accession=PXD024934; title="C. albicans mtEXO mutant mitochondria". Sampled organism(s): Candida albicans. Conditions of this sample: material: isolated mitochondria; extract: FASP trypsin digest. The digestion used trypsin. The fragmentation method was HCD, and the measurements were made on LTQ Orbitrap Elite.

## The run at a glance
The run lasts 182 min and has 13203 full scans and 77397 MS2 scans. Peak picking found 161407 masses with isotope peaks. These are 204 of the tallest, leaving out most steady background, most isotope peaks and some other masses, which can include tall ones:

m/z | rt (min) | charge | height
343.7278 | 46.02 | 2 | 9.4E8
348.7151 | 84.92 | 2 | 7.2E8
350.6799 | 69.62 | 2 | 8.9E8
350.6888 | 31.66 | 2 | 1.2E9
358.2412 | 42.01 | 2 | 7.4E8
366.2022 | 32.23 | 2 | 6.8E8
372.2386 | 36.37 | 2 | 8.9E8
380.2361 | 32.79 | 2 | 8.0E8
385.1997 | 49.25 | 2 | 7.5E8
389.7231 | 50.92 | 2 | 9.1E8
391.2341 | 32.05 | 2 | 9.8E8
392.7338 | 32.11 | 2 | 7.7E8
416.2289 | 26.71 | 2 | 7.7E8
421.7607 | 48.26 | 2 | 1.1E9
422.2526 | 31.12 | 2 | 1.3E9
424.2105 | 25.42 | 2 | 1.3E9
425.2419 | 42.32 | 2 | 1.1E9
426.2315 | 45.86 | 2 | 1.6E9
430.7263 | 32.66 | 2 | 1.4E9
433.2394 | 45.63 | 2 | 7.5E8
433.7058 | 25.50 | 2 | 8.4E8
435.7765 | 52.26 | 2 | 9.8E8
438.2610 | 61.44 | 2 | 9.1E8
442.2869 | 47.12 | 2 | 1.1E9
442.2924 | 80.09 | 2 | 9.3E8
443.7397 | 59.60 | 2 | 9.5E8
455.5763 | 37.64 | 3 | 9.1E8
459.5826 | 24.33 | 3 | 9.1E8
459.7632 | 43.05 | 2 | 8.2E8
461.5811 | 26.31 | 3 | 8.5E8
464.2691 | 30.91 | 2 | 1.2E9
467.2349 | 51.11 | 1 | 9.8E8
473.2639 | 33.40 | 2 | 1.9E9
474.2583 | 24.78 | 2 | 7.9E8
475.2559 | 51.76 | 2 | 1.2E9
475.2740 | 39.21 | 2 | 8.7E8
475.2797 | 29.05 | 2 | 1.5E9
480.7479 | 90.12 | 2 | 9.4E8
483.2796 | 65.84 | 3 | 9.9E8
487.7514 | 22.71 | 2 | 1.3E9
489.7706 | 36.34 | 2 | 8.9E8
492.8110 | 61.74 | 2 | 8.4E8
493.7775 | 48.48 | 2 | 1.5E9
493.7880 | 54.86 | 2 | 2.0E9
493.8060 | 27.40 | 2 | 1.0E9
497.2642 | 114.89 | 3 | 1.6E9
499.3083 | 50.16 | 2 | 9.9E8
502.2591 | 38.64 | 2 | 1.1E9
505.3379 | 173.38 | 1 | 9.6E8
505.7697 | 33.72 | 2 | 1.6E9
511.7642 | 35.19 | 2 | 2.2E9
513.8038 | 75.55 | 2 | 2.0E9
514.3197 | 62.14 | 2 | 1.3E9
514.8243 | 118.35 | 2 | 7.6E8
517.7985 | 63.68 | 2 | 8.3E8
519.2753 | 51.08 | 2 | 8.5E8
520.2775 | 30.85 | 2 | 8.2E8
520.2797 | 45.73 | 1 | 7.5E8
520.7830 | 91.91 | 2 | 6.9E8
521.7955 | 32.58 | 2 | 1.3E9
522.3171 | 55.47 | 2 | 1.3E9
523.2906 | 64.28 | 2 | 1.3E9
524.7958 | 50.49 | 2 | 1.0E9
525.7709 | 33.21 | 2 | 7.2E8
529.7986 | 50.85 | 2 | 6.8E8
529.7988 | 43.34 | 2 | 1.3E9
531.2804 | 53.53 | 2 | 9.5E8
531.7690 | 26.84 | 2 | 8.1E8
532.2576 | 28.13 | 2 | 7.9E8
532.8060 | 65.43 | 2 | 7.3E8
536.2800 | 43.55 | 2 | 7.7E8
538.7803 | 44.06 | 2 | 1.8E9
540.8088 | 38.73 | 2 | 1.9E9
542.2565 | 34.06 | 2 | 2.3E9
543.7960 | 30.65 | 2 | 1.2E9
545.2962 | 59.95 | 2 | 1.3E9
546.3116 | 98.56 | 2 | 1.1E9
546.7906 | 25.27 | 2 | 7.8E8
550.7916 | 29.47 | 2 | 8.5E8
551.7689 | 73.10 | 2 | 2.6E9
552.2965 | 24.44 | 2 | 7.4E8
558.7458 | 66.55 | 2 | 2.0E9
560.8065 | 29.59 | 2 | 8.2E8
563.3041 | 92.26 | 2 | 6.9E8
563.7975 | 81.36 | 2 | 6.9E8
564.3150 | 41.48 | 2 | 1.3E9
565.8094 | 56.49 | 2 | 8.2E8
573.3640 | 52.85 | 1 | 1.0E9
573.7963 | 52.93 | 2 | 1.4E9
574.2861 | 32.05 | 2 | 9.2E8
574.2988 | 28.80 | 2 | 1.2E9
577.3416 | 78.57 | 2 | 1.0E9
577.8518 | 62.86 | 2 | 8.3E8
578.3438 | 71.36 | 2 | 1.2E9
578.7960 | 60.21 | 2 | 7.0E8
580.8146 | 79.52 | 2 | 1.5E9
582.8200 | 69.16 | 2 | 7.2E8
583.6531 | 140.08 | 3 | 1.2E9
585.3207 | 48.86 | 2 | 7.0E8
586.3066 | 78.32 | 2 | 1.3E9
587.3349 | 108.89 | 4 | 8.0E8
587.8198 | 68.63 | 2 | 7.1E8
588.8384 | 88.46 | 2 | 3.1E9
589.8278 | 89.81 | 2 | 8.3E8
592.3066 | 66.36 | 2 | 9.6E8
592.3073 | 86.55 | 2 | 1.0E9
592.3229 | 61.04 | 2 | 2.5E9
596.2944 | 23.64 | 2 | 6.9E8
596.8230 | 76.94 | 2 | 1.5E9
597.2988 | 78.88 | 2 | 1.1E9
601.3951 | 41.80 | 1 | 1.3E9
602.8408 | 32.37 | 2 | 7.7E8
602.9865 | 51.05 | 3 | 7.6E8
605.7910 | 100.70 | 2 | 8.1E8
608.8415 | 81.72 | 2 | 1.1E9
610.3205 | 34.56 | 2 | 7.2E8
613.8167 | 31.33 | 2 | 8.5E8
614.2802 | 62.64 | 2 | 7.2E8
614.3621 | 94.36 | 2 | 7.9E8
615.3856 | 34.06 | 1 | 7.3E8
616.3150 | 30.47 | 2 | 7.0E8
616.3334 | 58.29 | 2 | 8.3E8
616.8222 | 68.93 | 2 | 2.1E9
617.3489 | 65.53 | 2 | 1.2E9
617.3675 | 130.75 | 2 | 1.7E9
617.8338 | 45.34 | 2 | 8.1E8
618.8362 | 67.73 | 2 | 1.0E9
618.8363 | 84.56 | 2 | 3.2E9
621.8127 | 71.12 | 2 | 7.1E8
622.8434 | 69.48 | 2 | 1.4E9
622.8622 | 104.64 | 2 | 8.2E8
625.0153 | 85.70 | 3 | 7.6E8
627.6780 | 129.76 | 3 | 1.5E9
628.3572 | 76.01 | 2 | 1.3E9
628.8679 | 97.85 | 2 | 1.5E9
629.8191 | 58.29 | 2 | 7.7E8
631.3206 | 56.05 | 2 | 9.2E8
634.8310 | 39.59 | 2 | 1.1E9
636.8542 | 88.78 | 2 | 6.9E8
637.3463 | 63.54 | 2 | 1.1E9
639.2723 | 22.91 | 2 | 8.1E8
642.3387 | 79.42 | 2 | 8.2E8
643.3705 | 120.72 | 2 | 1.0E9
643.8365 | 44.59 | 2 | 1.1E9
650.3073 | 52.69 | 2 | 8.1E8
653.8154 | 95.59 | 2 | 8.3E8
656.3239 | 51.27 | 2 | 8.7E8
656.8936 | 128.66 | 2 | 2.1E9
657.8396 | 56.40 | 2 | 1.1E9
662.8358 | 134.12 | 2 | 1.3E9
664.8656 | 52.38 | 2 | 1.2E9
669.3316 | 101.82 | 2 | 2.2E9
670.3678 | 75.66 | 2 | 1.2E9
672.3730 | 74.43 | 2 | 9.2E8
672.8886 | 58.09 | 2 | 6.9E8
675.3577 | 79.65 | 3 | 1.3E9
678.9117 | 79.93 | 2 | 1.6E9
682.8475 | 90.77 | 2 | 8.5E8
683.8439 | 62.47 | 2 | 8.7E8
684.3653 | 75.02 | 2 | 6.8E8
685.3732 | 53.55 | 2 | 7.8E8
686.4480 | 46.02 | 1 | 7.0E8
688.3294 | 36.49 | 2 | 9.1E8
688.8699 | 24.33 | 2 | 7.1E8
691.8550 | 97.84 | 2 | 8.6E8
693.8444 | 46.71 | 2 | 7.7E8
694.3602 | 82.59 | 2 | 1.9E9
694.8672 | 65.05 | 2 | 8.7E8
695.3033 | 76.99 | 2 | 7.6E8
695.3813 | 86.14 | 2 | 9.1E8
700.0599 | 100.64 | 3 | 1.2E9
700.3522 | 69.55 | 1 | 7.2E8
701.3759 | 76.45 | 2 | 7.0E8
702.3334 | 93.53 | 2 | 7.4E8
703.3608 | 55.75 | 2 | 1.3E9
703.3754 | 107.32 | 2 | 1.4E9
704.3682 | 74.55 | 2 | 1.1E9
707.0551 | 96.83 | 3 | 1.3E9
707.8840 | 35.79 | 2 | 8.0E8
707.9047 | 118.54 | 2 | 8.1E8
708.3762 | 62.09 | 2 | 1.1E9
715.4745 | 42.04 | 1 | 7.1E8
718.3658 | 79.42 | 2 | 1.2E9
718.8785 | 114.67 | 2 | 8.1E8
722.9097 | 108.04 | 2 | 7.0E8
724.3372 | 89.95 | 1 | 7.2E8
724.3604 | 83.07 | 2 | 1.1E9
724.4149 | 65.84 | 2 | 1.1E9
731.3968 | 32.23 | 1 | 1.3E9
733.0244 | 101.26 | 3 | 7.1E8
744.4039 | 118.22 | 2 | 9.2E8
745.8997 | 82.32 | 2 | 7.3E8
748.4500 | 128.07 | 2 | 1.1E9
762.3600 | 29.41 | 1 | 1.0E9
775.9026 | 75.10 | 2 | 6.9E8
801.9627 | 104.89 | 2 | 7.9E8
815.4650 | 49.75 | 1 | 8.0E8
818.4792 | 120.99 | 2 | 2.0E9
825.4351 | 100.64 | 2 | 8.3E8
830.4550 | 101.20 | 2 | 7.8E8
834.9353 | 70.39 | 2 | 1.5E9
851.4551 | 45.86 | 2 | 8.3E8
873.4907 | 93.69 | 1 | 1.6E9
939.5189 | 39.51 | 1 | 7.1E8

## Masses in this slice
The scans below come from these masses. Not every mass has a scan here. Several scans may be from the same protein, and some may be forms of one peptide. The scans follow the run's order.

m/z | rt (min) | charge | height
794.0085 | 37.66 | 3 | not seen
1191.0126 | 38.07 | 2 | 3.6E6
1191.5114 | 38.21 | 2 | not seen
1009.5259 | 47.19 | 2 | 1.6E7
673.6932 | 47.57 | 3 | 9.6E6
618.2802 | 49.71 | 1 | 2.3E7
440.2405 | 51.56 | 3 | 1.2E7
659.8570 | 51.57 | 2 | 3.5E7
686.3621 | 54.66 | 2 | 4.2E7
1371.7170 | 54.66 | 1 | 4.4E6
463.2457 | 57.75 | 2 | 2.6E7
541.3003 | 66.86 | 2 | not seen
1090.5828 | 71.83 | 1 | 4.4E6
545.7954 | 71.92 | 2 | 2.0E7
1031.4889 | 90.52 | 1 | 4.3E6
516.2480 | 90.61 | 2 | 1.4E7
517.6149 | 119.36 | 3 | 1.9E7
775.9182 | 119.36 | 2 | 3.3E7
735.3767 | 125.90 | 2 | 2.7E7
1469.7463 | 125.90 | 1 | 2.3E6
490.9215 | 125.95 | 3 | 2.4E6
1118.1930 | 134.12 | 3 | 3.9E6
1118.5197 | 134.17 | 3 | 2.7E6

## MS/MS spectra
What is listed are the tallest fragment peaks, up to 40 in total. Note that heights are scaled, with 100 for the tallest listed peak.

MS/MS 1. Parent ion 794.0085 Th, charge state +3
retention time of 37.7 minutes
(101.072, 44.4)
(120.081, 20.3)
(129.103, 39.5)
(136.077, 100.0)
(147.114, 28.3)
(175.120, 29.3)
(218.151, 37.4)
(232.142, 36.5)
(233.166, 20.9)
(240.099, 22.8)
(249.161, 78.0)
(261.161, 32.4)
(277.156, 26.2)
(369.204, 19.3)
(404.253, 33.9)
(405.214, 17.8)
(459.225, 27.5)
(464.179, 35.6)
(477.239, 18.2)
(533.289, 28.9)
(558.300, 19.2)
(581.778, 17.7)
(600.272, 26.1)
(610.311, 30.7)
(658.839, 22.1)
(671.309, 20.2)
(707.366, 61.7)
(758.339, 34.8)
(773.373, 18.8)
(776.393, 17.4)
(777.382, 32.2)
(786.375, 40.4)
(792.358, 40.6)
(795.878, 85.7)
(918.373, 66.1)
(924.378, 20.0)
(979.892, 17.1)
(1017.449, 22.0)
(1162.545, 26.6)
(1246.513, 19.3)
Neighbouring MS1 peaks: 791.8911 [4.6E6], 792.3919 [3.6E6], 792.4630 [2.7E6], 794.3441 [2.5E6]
Marked peaks:
- 175.120: y1
- 232.142: y2
- 369.204: y3
- 600.272: y5
- 671.309: y6
- 758.339: y7
- 918.373: y8
- 1017.449: y9
- 1246.513: y11
- 924.378: y16^2+
- 277.156: b2
- 405.214: b3
- 979.892: y17-NH3^2+
- 249.161: a2
- 101.072: Q immonium
- 136.077: Y immonium
Proposed sequence: YLQQSQEEQNDVC[Carbamidomethyl]SAC[Carbamidomethyl]AHGR
Est. probability: 0.99

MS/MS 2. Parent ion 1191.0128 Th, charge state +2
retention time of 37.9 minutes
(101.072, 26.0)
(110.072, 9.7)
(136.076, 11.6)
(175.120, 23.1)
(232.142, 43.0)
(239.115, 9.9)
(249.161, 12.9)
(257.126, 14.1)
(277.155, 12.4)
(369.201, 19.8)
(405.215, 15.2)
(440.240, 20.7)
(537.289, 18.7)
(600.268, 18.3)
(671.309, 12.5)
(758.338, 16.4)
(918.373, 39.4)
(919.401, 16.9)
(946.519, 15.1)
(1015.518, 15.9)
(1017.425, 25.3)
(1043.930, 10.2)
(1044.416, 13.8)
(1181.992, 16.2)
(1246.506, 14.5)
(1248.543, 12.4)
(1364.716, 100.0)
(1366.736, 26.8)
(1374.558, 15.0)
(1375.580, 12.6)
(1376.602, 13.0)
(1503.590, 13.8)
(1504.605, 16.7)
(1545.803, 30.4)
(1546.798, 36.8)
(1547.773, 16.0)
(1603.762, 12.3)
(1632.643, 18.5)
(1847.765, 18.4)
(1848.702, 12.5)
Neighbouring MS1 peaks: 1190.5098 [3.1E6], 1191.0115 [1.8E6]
Marked peaks:
- 175.120: y1
- 232.142: y2
- 369.201: y3
- 440.240: y4
- 600.268: y5
- 671.309: y6
- 758.338: y7
- 918.373: y8
- 1017.425: y9
- 1246.506: y11
- 1374.558: y12
- 1503.590: y13
- 1632.643: y14
- 1847.765: y16
- 277.155: b2
- 405.215: b3
- 1248.543: b10
- 1043.930: y18-NH3^2+
- 249.161: a2
- 1181.992: precursor-NH3^2+
- 257.126: internal QQ
- 101.072: Q immonium
- 110.072: H immonium
- 136.076: Y immonium
- 1504.605: y13 13C
Proposed sequence: YLQQSQEEQNDVC[Carbamidomethyl]SAC[Carbamidomethyl]AHGR with an M+1 precursor
Est. probability: 0.98

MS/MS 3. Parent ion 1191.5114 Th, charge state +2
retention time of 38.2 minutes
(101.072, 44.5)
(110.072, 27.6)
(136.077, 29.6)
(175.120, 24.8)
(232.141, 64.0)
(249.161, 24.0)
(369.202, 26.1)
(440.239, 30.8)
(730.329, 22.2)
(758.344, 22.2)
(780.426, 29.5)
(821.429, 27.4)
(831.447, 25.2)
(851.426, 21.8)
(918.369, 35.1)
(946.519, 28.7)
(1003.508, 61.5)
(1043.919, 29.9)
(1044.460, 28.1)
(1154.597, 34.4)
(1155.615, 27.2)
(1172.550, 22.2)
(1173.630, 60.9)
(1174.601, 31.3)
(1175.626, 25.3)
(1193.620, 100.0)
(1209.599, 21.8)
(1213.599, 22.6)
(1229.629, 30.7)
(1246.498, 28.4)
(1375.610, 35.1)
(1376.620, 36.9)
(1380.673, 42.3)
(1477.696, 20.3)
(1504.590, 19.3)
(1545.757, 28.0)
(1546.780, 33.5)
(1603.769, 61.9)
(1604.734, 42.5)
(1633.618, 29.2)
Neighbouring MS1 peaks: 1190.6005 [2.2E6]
Marked peaks:
- 175.120: y1
- 232.141: y2
- 369.202: y3
- 440.239: y4
- 758.344: y7
- 918.369: y8
- 1246.498: y11
- 1504.590: y13
- 1633.618: y14
- 1043.919: y18-H2O^2+
- 249.161: a2
- 101.072: Q immonium
- 110.072: H immonium
- 136.077: Y immonium
Proposed sequence: YLQQSQEEQ[Deamidated]NDVC[Carbamidomethyl]SAC[Carbamidomethyl]AHGR with an M+1 precursor
Est. probability: 0.70
Runners-up: YLQQSQEEQNDVC[Carbamidomethyl]SAC[Carbamidomethyl]AHGR with an M+2 precursor 0.10; YLQQSQEEQN[Deamidated]DVC[Carbamidomethyl]SAC[Carbamidomethyl]AHGR with an M+1 precursor 0.10

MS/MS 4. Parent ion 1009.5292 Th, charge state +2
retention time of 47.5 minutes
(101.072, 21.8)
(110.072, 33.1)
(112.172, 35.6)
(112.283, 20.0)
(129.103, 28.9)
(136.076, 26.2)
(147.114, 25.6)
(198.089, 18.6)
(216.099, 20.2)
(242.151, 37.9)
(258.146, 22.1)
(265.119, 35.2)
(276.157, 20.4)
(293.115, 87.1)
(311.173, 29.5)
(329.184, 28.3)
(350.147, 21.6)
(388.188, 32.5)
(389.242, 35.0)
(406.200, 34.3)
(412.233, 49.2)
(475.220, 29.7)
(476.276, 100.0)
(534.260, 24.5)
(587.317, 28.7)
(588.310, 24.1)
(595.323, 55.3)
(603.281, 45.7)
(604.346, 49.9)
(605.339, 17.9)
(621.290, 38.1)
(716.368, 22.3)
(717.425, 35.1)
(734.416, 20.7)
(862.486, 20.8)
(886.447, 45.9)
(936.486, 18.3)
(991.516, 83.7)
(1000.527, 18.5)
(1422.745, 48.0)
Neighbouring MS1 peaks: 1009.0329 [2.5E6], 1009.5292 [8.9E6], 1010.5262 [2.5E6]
Marked peaks:
- 147.114: y1
- 595.323: y5
- 1422.745: b12
- 886.447: b15^2+
- 129.103: y1-H2O
- 1000.527: precursor-NH3^2+
- 110.072: H immonium
- 136.076: Y immonium
Proposed sequence: YVTDRPIPEITHPHDVK with an M+1 precursor
Est. probability: 0.30

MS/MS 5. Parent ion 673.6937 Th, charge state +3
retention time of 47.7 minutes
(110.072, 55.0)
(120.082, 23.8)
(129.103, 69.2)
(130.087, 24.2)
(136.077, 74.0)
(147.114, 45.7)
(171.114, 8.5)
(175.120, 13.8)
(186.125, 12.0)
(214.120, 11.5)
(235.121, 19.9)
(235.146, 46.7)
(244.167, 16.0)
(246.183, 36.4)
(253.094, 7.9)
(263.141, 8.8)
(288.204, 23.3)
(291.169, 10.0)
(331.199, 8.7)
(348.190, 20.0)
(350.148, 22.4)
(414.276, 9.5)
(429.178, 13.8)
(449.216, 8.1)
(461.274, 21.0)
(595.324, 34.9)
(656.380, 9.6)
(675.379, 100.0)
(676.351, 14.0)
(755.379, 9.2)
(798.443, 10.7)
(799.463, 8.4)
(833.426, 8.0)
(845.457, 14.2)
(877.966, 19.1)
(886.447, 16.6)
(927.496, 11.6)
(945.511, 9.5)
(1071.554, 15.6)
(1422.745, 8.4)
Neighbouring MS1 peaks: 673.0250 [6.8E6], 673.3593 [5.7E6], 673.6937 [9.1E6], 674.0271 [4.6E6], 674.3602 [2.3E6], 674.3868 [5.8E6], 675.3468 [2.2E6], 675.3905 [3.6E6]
Marked peaks:
- 147.114: y1
- 246.183: y2
- 595.324: y5
- 833.426: y7
- 877.966: y15^2+
- 927.496: y16^2+
- 263.141: b2
- 845.457: b7
- 1071.554: b9
- 1422.745: b12
- 886.447: b15^2+
- 129.103: y1-H2O
- 130.087: y1-NH3
- 235.146: a2
- 235.121: internal HP
- 253.094: internal HD
- 350.148: internal PHD
- 449.216: internal PHDV
- 110.072: H immonium
- 136.077: Y immonium
Proposed sequence: YVTDRPIPEITHPHDVK with an M+2 precursor
Est. probability: 0.99

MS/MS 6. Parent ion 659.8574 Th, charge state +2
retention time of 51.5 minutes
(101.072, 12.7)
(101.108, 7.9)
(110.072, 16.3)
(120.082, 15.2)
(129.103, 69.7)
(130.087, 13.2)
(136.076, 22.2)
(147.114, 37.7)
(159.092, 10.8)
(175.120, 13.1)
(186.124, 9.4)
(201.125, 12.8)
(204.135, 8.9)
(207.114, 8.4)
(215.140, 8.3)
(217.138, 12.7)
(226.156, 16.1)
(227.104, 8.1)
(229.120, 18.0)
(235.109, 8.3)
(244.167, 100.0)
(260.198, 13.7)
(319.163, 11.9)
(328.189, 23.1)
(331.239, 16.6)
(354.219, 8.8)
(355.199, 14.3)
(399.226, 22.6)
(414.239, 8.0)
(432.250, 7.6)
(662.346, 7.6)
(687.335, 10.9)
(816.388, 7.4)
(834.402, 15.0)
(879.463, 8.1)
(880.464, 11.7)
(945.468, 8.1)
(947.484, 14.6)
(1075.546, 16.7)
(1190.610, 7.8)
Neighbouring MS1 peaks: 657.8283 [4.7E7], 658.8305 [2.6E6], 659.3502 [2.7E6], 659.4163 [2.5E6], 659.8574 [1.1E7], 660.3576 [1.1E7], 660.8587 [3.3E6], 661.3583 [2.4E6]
Marked peaks:
- 147.114: y1
- 244.167: y2
- 1190.610: y11
- 186.124: b2
- 414.239: b4
- 687.335: b7
- 834.402: b8
- 947.484: b9
- 1075.546: b10
- 129.103: y1-H2O
- 130.087: y1-NH3
- 226.156: y2-H2O
- 355.199: y3-NH3
- 816.388: b8-H2O
- 101.108: a1
- 201.125: internal VE-CO
- 229.120: internal VE
- 101.072: Q immonium
- 120.082: F immonium
Proposed sequence: KGVETGDFLQPK
Est. probability: 0.99

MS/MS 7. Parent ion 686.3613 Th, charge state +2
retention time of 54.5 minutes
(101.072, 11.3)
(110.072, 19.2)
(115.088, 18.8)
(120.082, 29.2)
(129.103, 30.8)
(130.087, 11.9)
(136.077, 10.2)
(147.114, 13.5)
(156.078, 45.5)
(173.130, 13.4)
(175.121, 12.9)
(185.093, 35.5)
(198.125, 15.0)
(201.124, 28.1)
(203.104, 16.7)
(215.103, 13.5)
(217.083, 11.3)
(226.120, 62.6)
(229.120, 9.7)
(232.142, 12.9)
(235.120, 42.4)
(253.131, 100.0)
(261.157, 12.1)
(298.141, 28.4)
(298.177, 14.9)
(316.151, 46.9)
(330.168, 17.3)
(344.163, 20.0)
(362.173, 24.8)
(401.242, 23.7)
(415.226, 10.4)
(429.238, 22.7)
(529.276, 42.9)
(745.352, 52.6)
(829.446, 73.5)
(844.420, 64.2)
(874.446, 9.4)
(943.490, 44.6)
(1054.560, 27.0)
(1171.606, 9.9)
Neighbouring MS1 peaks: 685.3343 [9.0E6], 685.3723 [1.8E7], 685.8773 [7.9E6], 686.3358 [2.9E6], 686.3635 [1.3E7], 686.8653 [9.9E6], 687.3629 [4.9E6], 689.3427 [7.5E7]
Marked peaks:
- 175.121: y1
- 232.142: y2
- 529.276: y5
- 745.352: y7
- 844.420: y8
- 943.490: y9
- 1171.606: y11
- 201.124: b2
- 316.151: b3
- 429.238: b4
- 298.141: b3-H2O
- 173.130: a2
- 401.242: a4
- 330.168: internal TDI
Proposed sequence: VTDIVVSEPAEGR
Est. probability: 0.99

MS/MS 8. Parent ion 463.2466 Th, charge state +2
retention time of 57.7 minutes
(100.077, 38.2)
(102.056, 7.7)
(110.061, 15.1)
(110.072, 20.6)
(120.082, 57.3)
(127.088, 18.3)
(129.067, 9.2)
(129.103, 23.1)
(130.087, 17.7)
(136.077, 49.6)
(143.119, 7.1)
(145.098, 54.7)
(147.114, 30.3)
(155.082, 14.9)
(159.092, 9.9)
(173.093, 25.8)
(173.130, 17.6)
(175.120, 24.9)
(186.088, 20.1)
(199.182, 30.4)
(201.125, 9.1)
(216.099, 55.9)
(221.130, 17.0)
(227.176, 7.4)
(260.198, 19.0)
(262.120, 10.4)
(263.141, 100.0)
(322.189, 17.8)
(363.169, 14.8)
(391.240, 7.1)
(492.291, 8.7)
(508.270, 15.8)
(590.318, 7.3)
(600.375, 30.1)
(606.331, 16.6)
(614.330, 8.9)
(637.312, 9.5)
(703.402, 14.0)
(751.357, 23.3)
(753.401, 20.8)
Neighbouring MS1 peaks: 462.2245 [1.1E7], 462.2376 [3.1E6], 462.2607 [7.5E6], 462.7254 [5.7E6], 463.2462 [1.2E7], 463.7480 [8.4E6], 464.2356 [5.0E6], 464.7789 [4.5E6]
Marked peaks:
- 147.114: y1
- 260.198: y2
- 391.240: y3
- 492.291: y4
- 606.331: y5
- 753.401: y6
- 173.093: b2
- 129.103: y1-H2O
- 130.087: y1-NH3
- 155.082: b2-H2O
- 145.098: a2
- 363.169: internal TFN
- 120.082: F immonium
Proposed sequence: ATFNTMLK
Est. probability: 0.98

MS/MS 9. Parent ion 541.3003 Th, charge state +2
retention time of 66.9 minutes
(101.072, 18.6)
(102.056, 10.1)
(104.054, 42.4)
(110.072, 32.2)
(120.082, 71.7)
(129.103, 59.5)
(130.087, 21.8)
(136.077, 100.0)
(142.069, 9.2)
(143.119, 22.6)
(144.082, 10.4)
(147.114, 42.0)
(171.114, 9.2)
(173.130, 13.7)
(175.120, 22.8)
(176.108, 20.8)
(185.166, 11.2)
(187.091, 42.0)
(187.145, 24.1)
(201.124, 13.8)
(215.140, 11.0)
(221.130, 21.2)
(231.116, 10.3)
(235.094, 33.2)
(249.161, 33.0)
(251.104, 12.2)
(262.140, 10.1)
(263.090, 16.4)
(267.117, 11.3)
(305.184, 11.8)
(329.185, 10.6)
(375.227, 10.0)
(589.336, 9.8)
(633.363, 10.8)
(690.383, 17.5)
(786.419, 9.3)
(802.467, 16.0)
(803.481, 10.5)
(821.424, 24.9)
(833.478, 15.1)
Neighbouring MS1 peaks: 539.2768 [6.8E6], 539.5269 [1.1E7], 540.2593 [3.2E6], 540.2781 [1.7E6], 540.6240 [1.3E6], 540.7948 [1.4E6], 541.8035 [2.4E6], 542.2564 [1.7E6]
Marked peaks:
- 147.114: y1
- 305.184: y3
- 633.363: y6
- 833.478: y8
- 129.103: y1-H2O
- 130.087: y1-NH3
- 231.116: b2-H2O
- 221.130: a2
- 101.072: Q immonium
- 120.082: F immonium
Proposed sequence: FTSLSQITGK
Est. probability: 0.90

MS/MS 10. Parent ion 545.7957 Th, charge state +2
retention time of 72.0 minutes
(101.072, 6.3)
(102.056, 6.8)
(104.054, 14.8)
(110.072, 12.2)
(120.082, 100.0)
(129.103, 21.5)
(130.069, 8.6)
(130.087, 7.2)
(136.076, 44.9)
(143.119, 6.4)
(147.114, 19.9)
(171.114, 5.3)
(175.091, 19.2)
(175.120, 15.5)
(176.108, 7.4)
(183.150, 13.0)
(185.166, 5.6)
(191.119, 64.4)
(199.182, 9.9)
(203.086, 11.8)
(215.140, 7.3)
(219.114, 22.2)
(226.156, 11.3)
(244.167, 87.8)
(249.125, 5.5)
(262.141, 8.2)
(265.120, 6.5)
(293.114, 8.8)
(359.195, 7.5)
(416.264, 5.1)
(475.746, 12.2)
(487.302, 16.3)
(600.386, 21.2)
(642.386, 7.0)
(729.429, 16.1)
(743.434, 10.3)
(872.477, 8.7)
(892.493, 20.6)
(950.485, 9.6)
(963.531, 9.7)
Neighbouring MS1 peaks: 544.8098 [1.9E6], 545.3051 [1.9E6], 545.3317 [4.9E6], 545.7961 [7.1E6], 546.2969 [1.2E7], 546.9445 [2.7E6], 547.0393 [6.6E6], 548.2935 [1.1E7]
Marked peaks:
- 147.114: y1
- 244.167: y2
- 359.195: y3
- 642.386: y6
- 743.434: y7
- 872.477: y8
- 219.114: b2
- 129.103: y1-H2O
- 130.087: y1-NH3
- 226.156: y2-H2O
- 191.119: a2
- 143.119: internal GL-CO
- 171.114: internal GL
- 102.056: E immonium
- 120.082: F immonium
Proposed sequence: AFETGLIDPK
Est. probability: 0.99

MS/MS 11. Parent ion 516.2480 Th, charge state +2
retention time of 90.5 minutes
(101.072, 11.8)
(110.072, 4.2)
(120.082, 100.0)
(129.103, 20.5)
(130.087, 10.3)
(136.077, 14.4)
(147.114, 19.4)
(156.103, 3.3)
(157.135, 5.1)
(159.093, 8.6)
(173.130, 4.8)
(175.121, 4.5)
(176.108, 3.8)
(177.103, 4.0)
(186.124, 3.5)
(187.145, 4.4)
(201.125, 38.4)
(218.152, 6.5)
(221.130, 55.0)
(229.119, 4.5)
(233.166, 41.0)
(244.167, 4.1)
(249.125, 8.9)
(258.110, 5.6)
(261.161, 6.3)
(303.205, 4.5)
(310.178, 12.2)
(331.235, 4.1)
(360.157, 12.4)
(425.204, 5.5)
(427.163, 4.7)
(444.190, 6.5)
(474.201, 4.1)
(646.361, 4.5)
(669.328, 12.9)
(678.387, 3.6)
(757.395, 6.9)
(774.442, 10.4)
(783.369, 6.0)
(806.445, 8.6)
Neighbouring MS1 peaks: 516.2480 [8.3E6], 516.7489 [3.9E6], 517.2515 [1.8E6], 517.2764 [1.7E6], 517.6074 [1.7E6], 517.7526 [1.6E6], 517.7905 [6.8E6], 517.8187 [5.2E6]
Marked peaks:
- 147.114: y1
- 310.178: y2
- 425.204: y3
- 669.328: y5
- 783.369: y6
- 249.125: b2
- 129.103: y1-H2O
- 130.087: y1-NH3
- 221.130: a2
- 360.157: internal PFD
- 474.201: internal NPFD
- 120.082: F immonium
- 136.077: Y immonium
Proposed sequence: TFNPFDYK
Est. probability: 0.99

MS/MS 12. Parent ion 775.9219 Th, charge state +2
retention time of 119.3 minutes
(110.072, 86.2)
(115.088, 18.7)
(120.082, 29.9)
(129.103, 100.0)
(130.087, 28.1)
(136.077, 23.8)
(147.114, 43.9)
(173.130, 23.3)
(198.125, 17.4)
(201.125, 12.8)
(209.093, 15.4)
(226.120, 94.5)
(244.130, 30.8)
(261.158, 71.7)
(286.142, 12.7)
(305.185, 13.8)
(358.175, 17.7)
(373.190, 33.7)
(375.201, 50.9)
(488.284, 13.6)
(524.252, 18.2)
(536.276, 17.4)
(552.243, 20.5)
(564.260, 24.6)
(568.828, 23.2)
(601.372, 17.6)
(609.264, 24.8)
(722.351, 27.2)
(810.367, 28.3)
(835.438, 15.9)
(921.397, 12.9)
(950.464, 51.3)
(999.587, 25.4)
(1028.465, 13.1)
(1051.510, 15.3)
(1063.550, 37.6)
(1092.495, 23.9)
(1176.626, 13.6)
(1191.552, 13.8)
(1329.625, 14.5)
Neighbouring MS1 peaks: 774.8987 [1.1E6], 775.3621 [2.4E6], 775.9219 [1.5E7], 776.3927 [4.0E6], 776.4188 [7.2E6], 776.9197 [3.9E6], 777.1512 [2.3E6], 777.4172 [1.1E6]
Marked peaks:
- 147.114: y1
- 261.158: y2
- 375.201: y3
- 488.284: y4
- 601.372: y5
- 999.587: y9
- 568.828: y10^2+
- 286.142: b3
- 552.243: b5
- 609.264: b6
- 722.351: b7
- 835.438: b8
- 950.464: b9
- 1063.550: b10
- 1176.626: b11
- 129.103: y1-H2O
- 130.087: y1-NH3
- 244.130: y2-NH3
- 358.175: y3-NH3
- 524.252: a5
- 110.072: H immonium
Proposed sequence: DGIEHGILDLINNK
Est. probability: 0.90

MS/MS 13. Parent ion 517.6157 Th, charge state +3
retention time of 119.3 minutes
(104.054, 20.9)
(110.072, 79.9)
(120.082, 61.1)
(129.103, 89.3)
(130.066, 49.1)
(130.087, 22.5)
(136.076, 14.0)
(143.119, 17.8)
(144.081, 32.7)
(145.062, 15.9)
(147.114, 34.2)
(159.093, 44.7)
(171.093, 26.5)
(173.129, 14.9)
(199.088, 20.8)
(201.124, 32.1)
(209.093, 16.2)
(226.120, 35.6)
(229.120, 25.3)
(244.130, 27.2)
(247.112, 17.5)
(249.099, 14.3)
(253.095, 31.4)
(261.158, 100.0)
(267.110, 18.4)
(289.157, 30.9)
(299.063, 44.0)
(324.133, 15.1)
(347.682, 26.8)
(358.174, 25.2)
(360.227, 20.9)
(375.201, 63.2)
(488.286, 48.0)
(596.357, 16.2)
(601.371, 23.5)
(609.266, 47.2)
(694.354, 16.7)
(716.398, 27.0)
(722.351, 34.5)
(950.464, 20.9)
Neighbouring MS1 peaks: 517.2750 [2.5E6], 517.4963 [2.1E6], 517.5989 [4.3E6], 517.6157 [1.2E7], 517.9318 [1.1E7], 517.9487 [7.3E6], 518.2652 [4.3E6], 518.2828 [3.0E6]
The same neutral mass as scan 12, at another charge and at about the same time. Shared peaks include scan 12's b6, b7, b9, y1, y2, y3, y4 and y5.
Marked peaks:
- 147.114: y1
- 261.158: y2
- 375.201: y3
- 488.286: y4
- 601.371: y5
- 716.398: y6
- 609.266: b6
- 722.351: b7
- 950.464: b9
- 129.103: y1-H2O
- 130.087: y1-NH3
- 244.130: y2-NH3
- 358.174: y3-NH3
- 694.354: b13-NH3^2+
- 145.062: a2
- 201.124: internal LD-CO
- 229.120: internal LD
- 249.099: internal EH-H2O
- 267.110: internal EH
- 324.133: internal EHG
- 110.072: H immonium
Proposed sequence: DGIEHGILDLINNK
Est. probability: 0.99

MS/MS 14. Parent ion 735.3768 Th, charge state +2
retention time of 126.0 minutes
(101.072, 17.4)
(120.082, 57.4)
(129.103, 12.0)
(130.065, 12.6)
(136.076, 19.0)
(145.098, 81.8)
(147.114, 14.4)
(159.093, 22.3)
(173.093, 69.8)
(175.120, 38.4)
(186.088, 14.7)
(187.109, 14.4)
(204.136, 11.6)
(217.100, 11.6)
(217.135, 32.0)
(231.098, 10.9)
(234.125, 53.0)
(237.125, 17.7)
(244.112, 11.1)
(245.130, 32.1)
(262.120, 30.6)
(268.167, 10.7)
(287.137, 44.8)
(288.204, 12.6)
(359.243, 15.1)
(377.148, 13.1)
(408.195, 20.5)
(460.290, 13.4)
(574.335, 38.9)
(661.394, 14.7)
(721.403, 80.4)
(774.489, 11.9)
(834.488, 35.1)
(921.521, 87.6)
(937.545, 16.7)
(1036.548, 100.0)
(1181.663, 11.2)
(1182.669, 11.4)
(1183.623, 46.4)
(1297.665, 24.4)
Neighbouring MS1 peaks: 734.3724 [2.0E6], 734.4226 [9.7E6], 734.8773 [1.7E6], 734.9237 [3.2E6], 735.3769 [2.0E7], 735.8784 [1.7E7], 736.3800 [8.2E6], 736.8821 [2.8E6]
Marked peaks:
- 175.120: y1
- 288.204: y2
- 359.243: y3
- 460.290: y4
- 574.335: y5
- 721.403: y6
- 834.488: y7
- 921.521: y8
- 1036.548: y9
- 1183.623: y10
- 1297.665: y11
- 173.093: b2
- 287.137: b3
- 145.098: a2
- 186.088: internal AN
- 234.125: internal NF-CO
- 262.120: internal NF
- 377.148: internal NFD
- 120.082: F immonium
Proposed sequence: TANFDSLFNTALR
Est. probability: 0.99

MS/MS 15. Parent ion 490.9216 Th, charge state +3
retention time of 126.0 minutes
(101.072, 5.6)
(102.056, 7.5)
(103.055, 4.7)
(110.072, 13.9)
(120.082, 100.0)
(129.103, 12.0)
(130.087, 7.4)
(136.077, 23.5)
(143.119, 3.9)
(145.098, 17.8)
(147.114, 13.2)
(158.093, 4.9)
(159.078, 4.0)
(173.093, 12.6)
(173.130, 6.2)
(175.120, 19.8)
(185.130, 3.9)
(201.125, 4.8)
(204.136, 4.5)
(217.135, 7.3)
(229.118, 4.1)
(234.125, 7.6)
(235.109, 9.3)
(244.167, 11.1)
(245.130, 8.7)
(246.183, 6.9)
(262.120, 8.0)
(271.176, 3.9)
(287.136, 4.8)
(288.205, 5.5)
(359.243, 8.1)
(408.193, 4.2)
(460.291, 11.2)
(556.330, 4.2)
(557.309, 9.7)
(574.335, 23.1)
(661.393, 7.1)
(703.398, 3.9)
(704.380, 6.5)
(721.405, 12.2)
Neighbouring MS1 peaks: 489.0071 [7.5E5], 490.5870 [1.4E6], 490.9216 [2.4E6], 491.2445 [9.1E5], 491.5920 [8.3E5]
Marked peaks:
- 175.120: y1
- 288.205: y2
- 359.243: y3
- 460.291: y4
- 574.335: y5
- 721.405: y6
- 173.093: b2
- 287.136: b3
- 158.093: y1-NH3
- 271.176: y2-NH3
- 557.309: y5-NH3
- 703.398: y6-H2O
- 704.380: y6-NH3
- 145.098: a2
- 173.130: internal SL-CO
- 185.130: internal AL
- 201.125: internal SL
- 234.125: internal NF-CO
- 262.120: internal NF
- 120.082: F immonium
Proposed sequence: TANFDSLFNTALR with an M+1 precursor
Est. probability: 0.99

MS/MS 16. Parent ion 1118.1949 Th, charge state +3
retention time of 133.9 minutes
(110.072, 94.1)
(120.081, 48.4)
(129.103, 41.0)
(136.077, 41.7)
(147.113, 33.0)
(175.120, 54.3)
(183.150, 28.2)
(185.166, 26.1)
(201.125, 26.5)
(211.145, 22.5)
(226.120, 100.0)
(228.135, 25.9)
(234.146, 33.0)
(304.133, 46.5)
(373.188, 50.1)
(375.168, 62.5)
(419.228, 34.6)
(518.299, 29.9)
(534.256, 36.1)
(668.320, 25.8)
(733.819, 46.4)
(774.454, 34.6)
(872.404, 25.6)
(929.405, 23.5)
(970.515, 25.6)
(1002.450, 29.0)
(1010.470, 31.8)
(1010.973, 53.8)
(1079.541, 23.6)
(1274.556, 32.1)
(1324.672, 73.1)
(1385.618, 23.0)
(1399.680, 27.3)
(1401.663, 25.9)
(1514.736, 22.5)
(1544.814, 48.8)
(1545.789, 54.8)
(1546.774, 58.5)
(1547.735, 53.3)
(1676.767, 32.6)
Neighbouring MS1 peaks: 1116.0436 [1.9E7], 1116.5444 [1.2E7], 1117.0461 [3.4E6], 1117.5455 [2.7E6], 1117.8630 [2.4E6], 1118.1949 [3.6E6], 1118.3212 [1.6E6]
Marked peaks:
- 147.113: y1
- 234.146: y2
- 518.299: y5
- 1079.541: y10
- 201.125: b2
- 668.320: b6
- 733.819: b13^2+
- 929.405: b16^2+
- 129.103: y1-H2O
- 110.072: H immonium
- 120.081: F immonium
- 136.077: Y immonium
Proposed sequence: ISHC[Carbamidomethyl]GIC[Carbamidomethyl]GSDLHEYLDGPIFFDGEINAVSK with an M+2 precursor
Est. probability: 0.90

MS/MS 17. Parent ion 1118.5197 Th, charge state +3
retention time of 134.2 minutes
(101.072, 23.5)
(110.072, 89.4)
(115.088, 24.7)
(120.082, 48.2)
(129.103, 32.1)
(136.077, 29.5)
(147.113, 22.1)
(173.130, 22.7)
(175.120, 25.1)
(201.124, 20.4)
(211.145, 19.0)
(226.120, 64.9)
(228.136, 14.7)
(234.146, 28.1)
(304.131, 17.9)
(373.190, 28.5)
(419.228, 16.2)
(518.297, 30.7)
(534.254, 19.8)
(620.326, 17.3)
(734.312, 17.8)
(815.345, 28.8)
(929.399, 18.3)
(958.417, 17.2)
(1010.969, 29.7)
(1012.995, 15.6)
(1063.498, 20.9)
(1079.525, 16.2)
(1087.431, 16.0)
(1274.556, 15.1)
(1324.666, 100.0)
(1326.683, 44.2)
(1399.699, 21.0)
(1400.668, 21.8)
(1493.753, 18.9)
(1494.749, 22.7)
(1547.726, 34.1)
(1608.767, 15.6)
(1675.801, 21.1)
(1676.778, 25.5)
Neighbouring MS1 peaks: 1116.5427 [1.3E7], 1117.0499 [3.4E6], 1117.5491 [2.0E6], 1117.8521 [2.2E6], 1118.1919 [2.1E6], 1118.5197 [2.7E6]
Marked peaks:
- 147.113: y1
- 234.146: y2
- 518.297: y5
- 1079.525: y10
- 1493.753: y14
- 1608.767: y15
- 201.124: b2
- 1087.431: b10
- 815.345: b14^2+
- 929.399: b16^2+
- 129.103: y1-H2O
- 173.130: a2
- 110.072: H immonium
- 120.082: F immonium
- 136.077: Y immonium
- 1494.749: y14 13C
Proposed sequence: ISHC[Carbamidomethyl]GIC[Carbamidomethyl]GSDLHEYLDGPIFFDGEINAVSK with an M+3 precursor
Est. probability: 0.85

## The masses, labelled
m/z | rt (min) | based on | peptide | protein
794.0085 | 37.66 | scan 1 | YLQQSQEEQNDVC[Carbamidomethyl]SAC[Carbamidomethyl]AHGR | IFE2
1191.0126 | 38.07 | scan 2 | YLQQSQEEQNDVC[Carbamidomethyl]SAC[Carbamidomethyl]AHGR with an M+1 precursor | IFE2
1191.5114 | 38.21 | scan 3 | YLQQSQEEQ[Deamidated]NDVC[Carbamidomethyl]SAC[Carbamidomethyl]AHGR with an M+1 precursor (uncertain) | IFE2
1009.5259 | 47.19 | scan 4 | YVTDRPIPEITHPHDVK with an M+1 precursor (only a guess) | IFE2, if the peptide is right
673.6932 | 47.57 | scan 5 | YVTDRPIPEITHPHDVK with an M+2 precursor | IFE2
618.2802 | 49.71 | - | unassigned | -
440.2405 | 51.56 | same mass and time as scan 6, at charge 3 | KGVETGDFLQPK | HHO1
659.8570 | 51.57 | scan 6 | KGVETGDFLQPK | HHO1
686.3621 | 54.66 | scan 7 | VTDIVVSEPAEGR | IFE2
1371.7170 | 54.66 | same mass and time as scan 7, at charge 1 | VTDIVVSEPAEGR | IFE2
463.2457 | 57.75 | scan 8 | ATFNTMLK | IFE2
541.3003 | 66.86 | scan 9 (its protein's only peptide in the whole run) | FTSLSQITGK | Protein MAK11 (A0A1D8PMA9) (rests on one peptide)
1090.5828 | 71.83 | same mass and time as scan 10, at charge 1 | AFETGLIDPK | IFE2
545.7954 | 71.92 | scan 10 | AFETGLIDPK | IFE2
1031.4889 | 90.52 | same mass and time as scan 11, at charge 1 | TFNPFDYK | IFE2
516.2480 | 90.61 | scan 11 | TFNPFDYK | IFE2
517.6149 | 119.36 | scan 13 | DGIEHGILDLINNK | IFE2
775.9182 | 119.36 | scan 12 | DGIEHGILDLINNK | IFE2
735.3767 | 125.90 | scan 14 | TANFDSLFNTALR | HHO1
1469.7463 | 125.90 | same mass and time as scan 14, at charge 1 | TANFDSLFNTALR | HHO1
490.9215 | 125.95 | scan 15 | TANFDSLFNTALR with an M+1 precursor | HHO1
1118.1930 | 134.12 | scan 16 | ISHC[Carbamidomethyl]GIC[Carbamidomethyl]GSDLHEYLDGPIFFDGEINAVSK with an M+2 precursor | IFE2
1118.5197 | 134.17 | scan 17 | ISHC[Carbamidomethyl]GIC[Carbamidomethyl]GSDLHEYLDGPIFFDGEINAVSK with an M+3 precursor | IFE2

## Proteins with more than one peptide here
- Scans 1, 2, 3, 5, 7, 8, 10, 11, 12, 13, 16 and 17: 8 peptides of Ife2p (IFE2, A0A1D8PSZ0). These scans cover residues 69-85, 88-117, 163-182, 272-284, 295-302, 332-339, 389-398 and 412-425 of its 435 residues. Scan 4 may belong here too.
- Scans 6, 14 and 15: 2 peptides of Histone H1 (HHO1, A0A1D8PR93). These scans cover residues 57-81 of its 180 residues.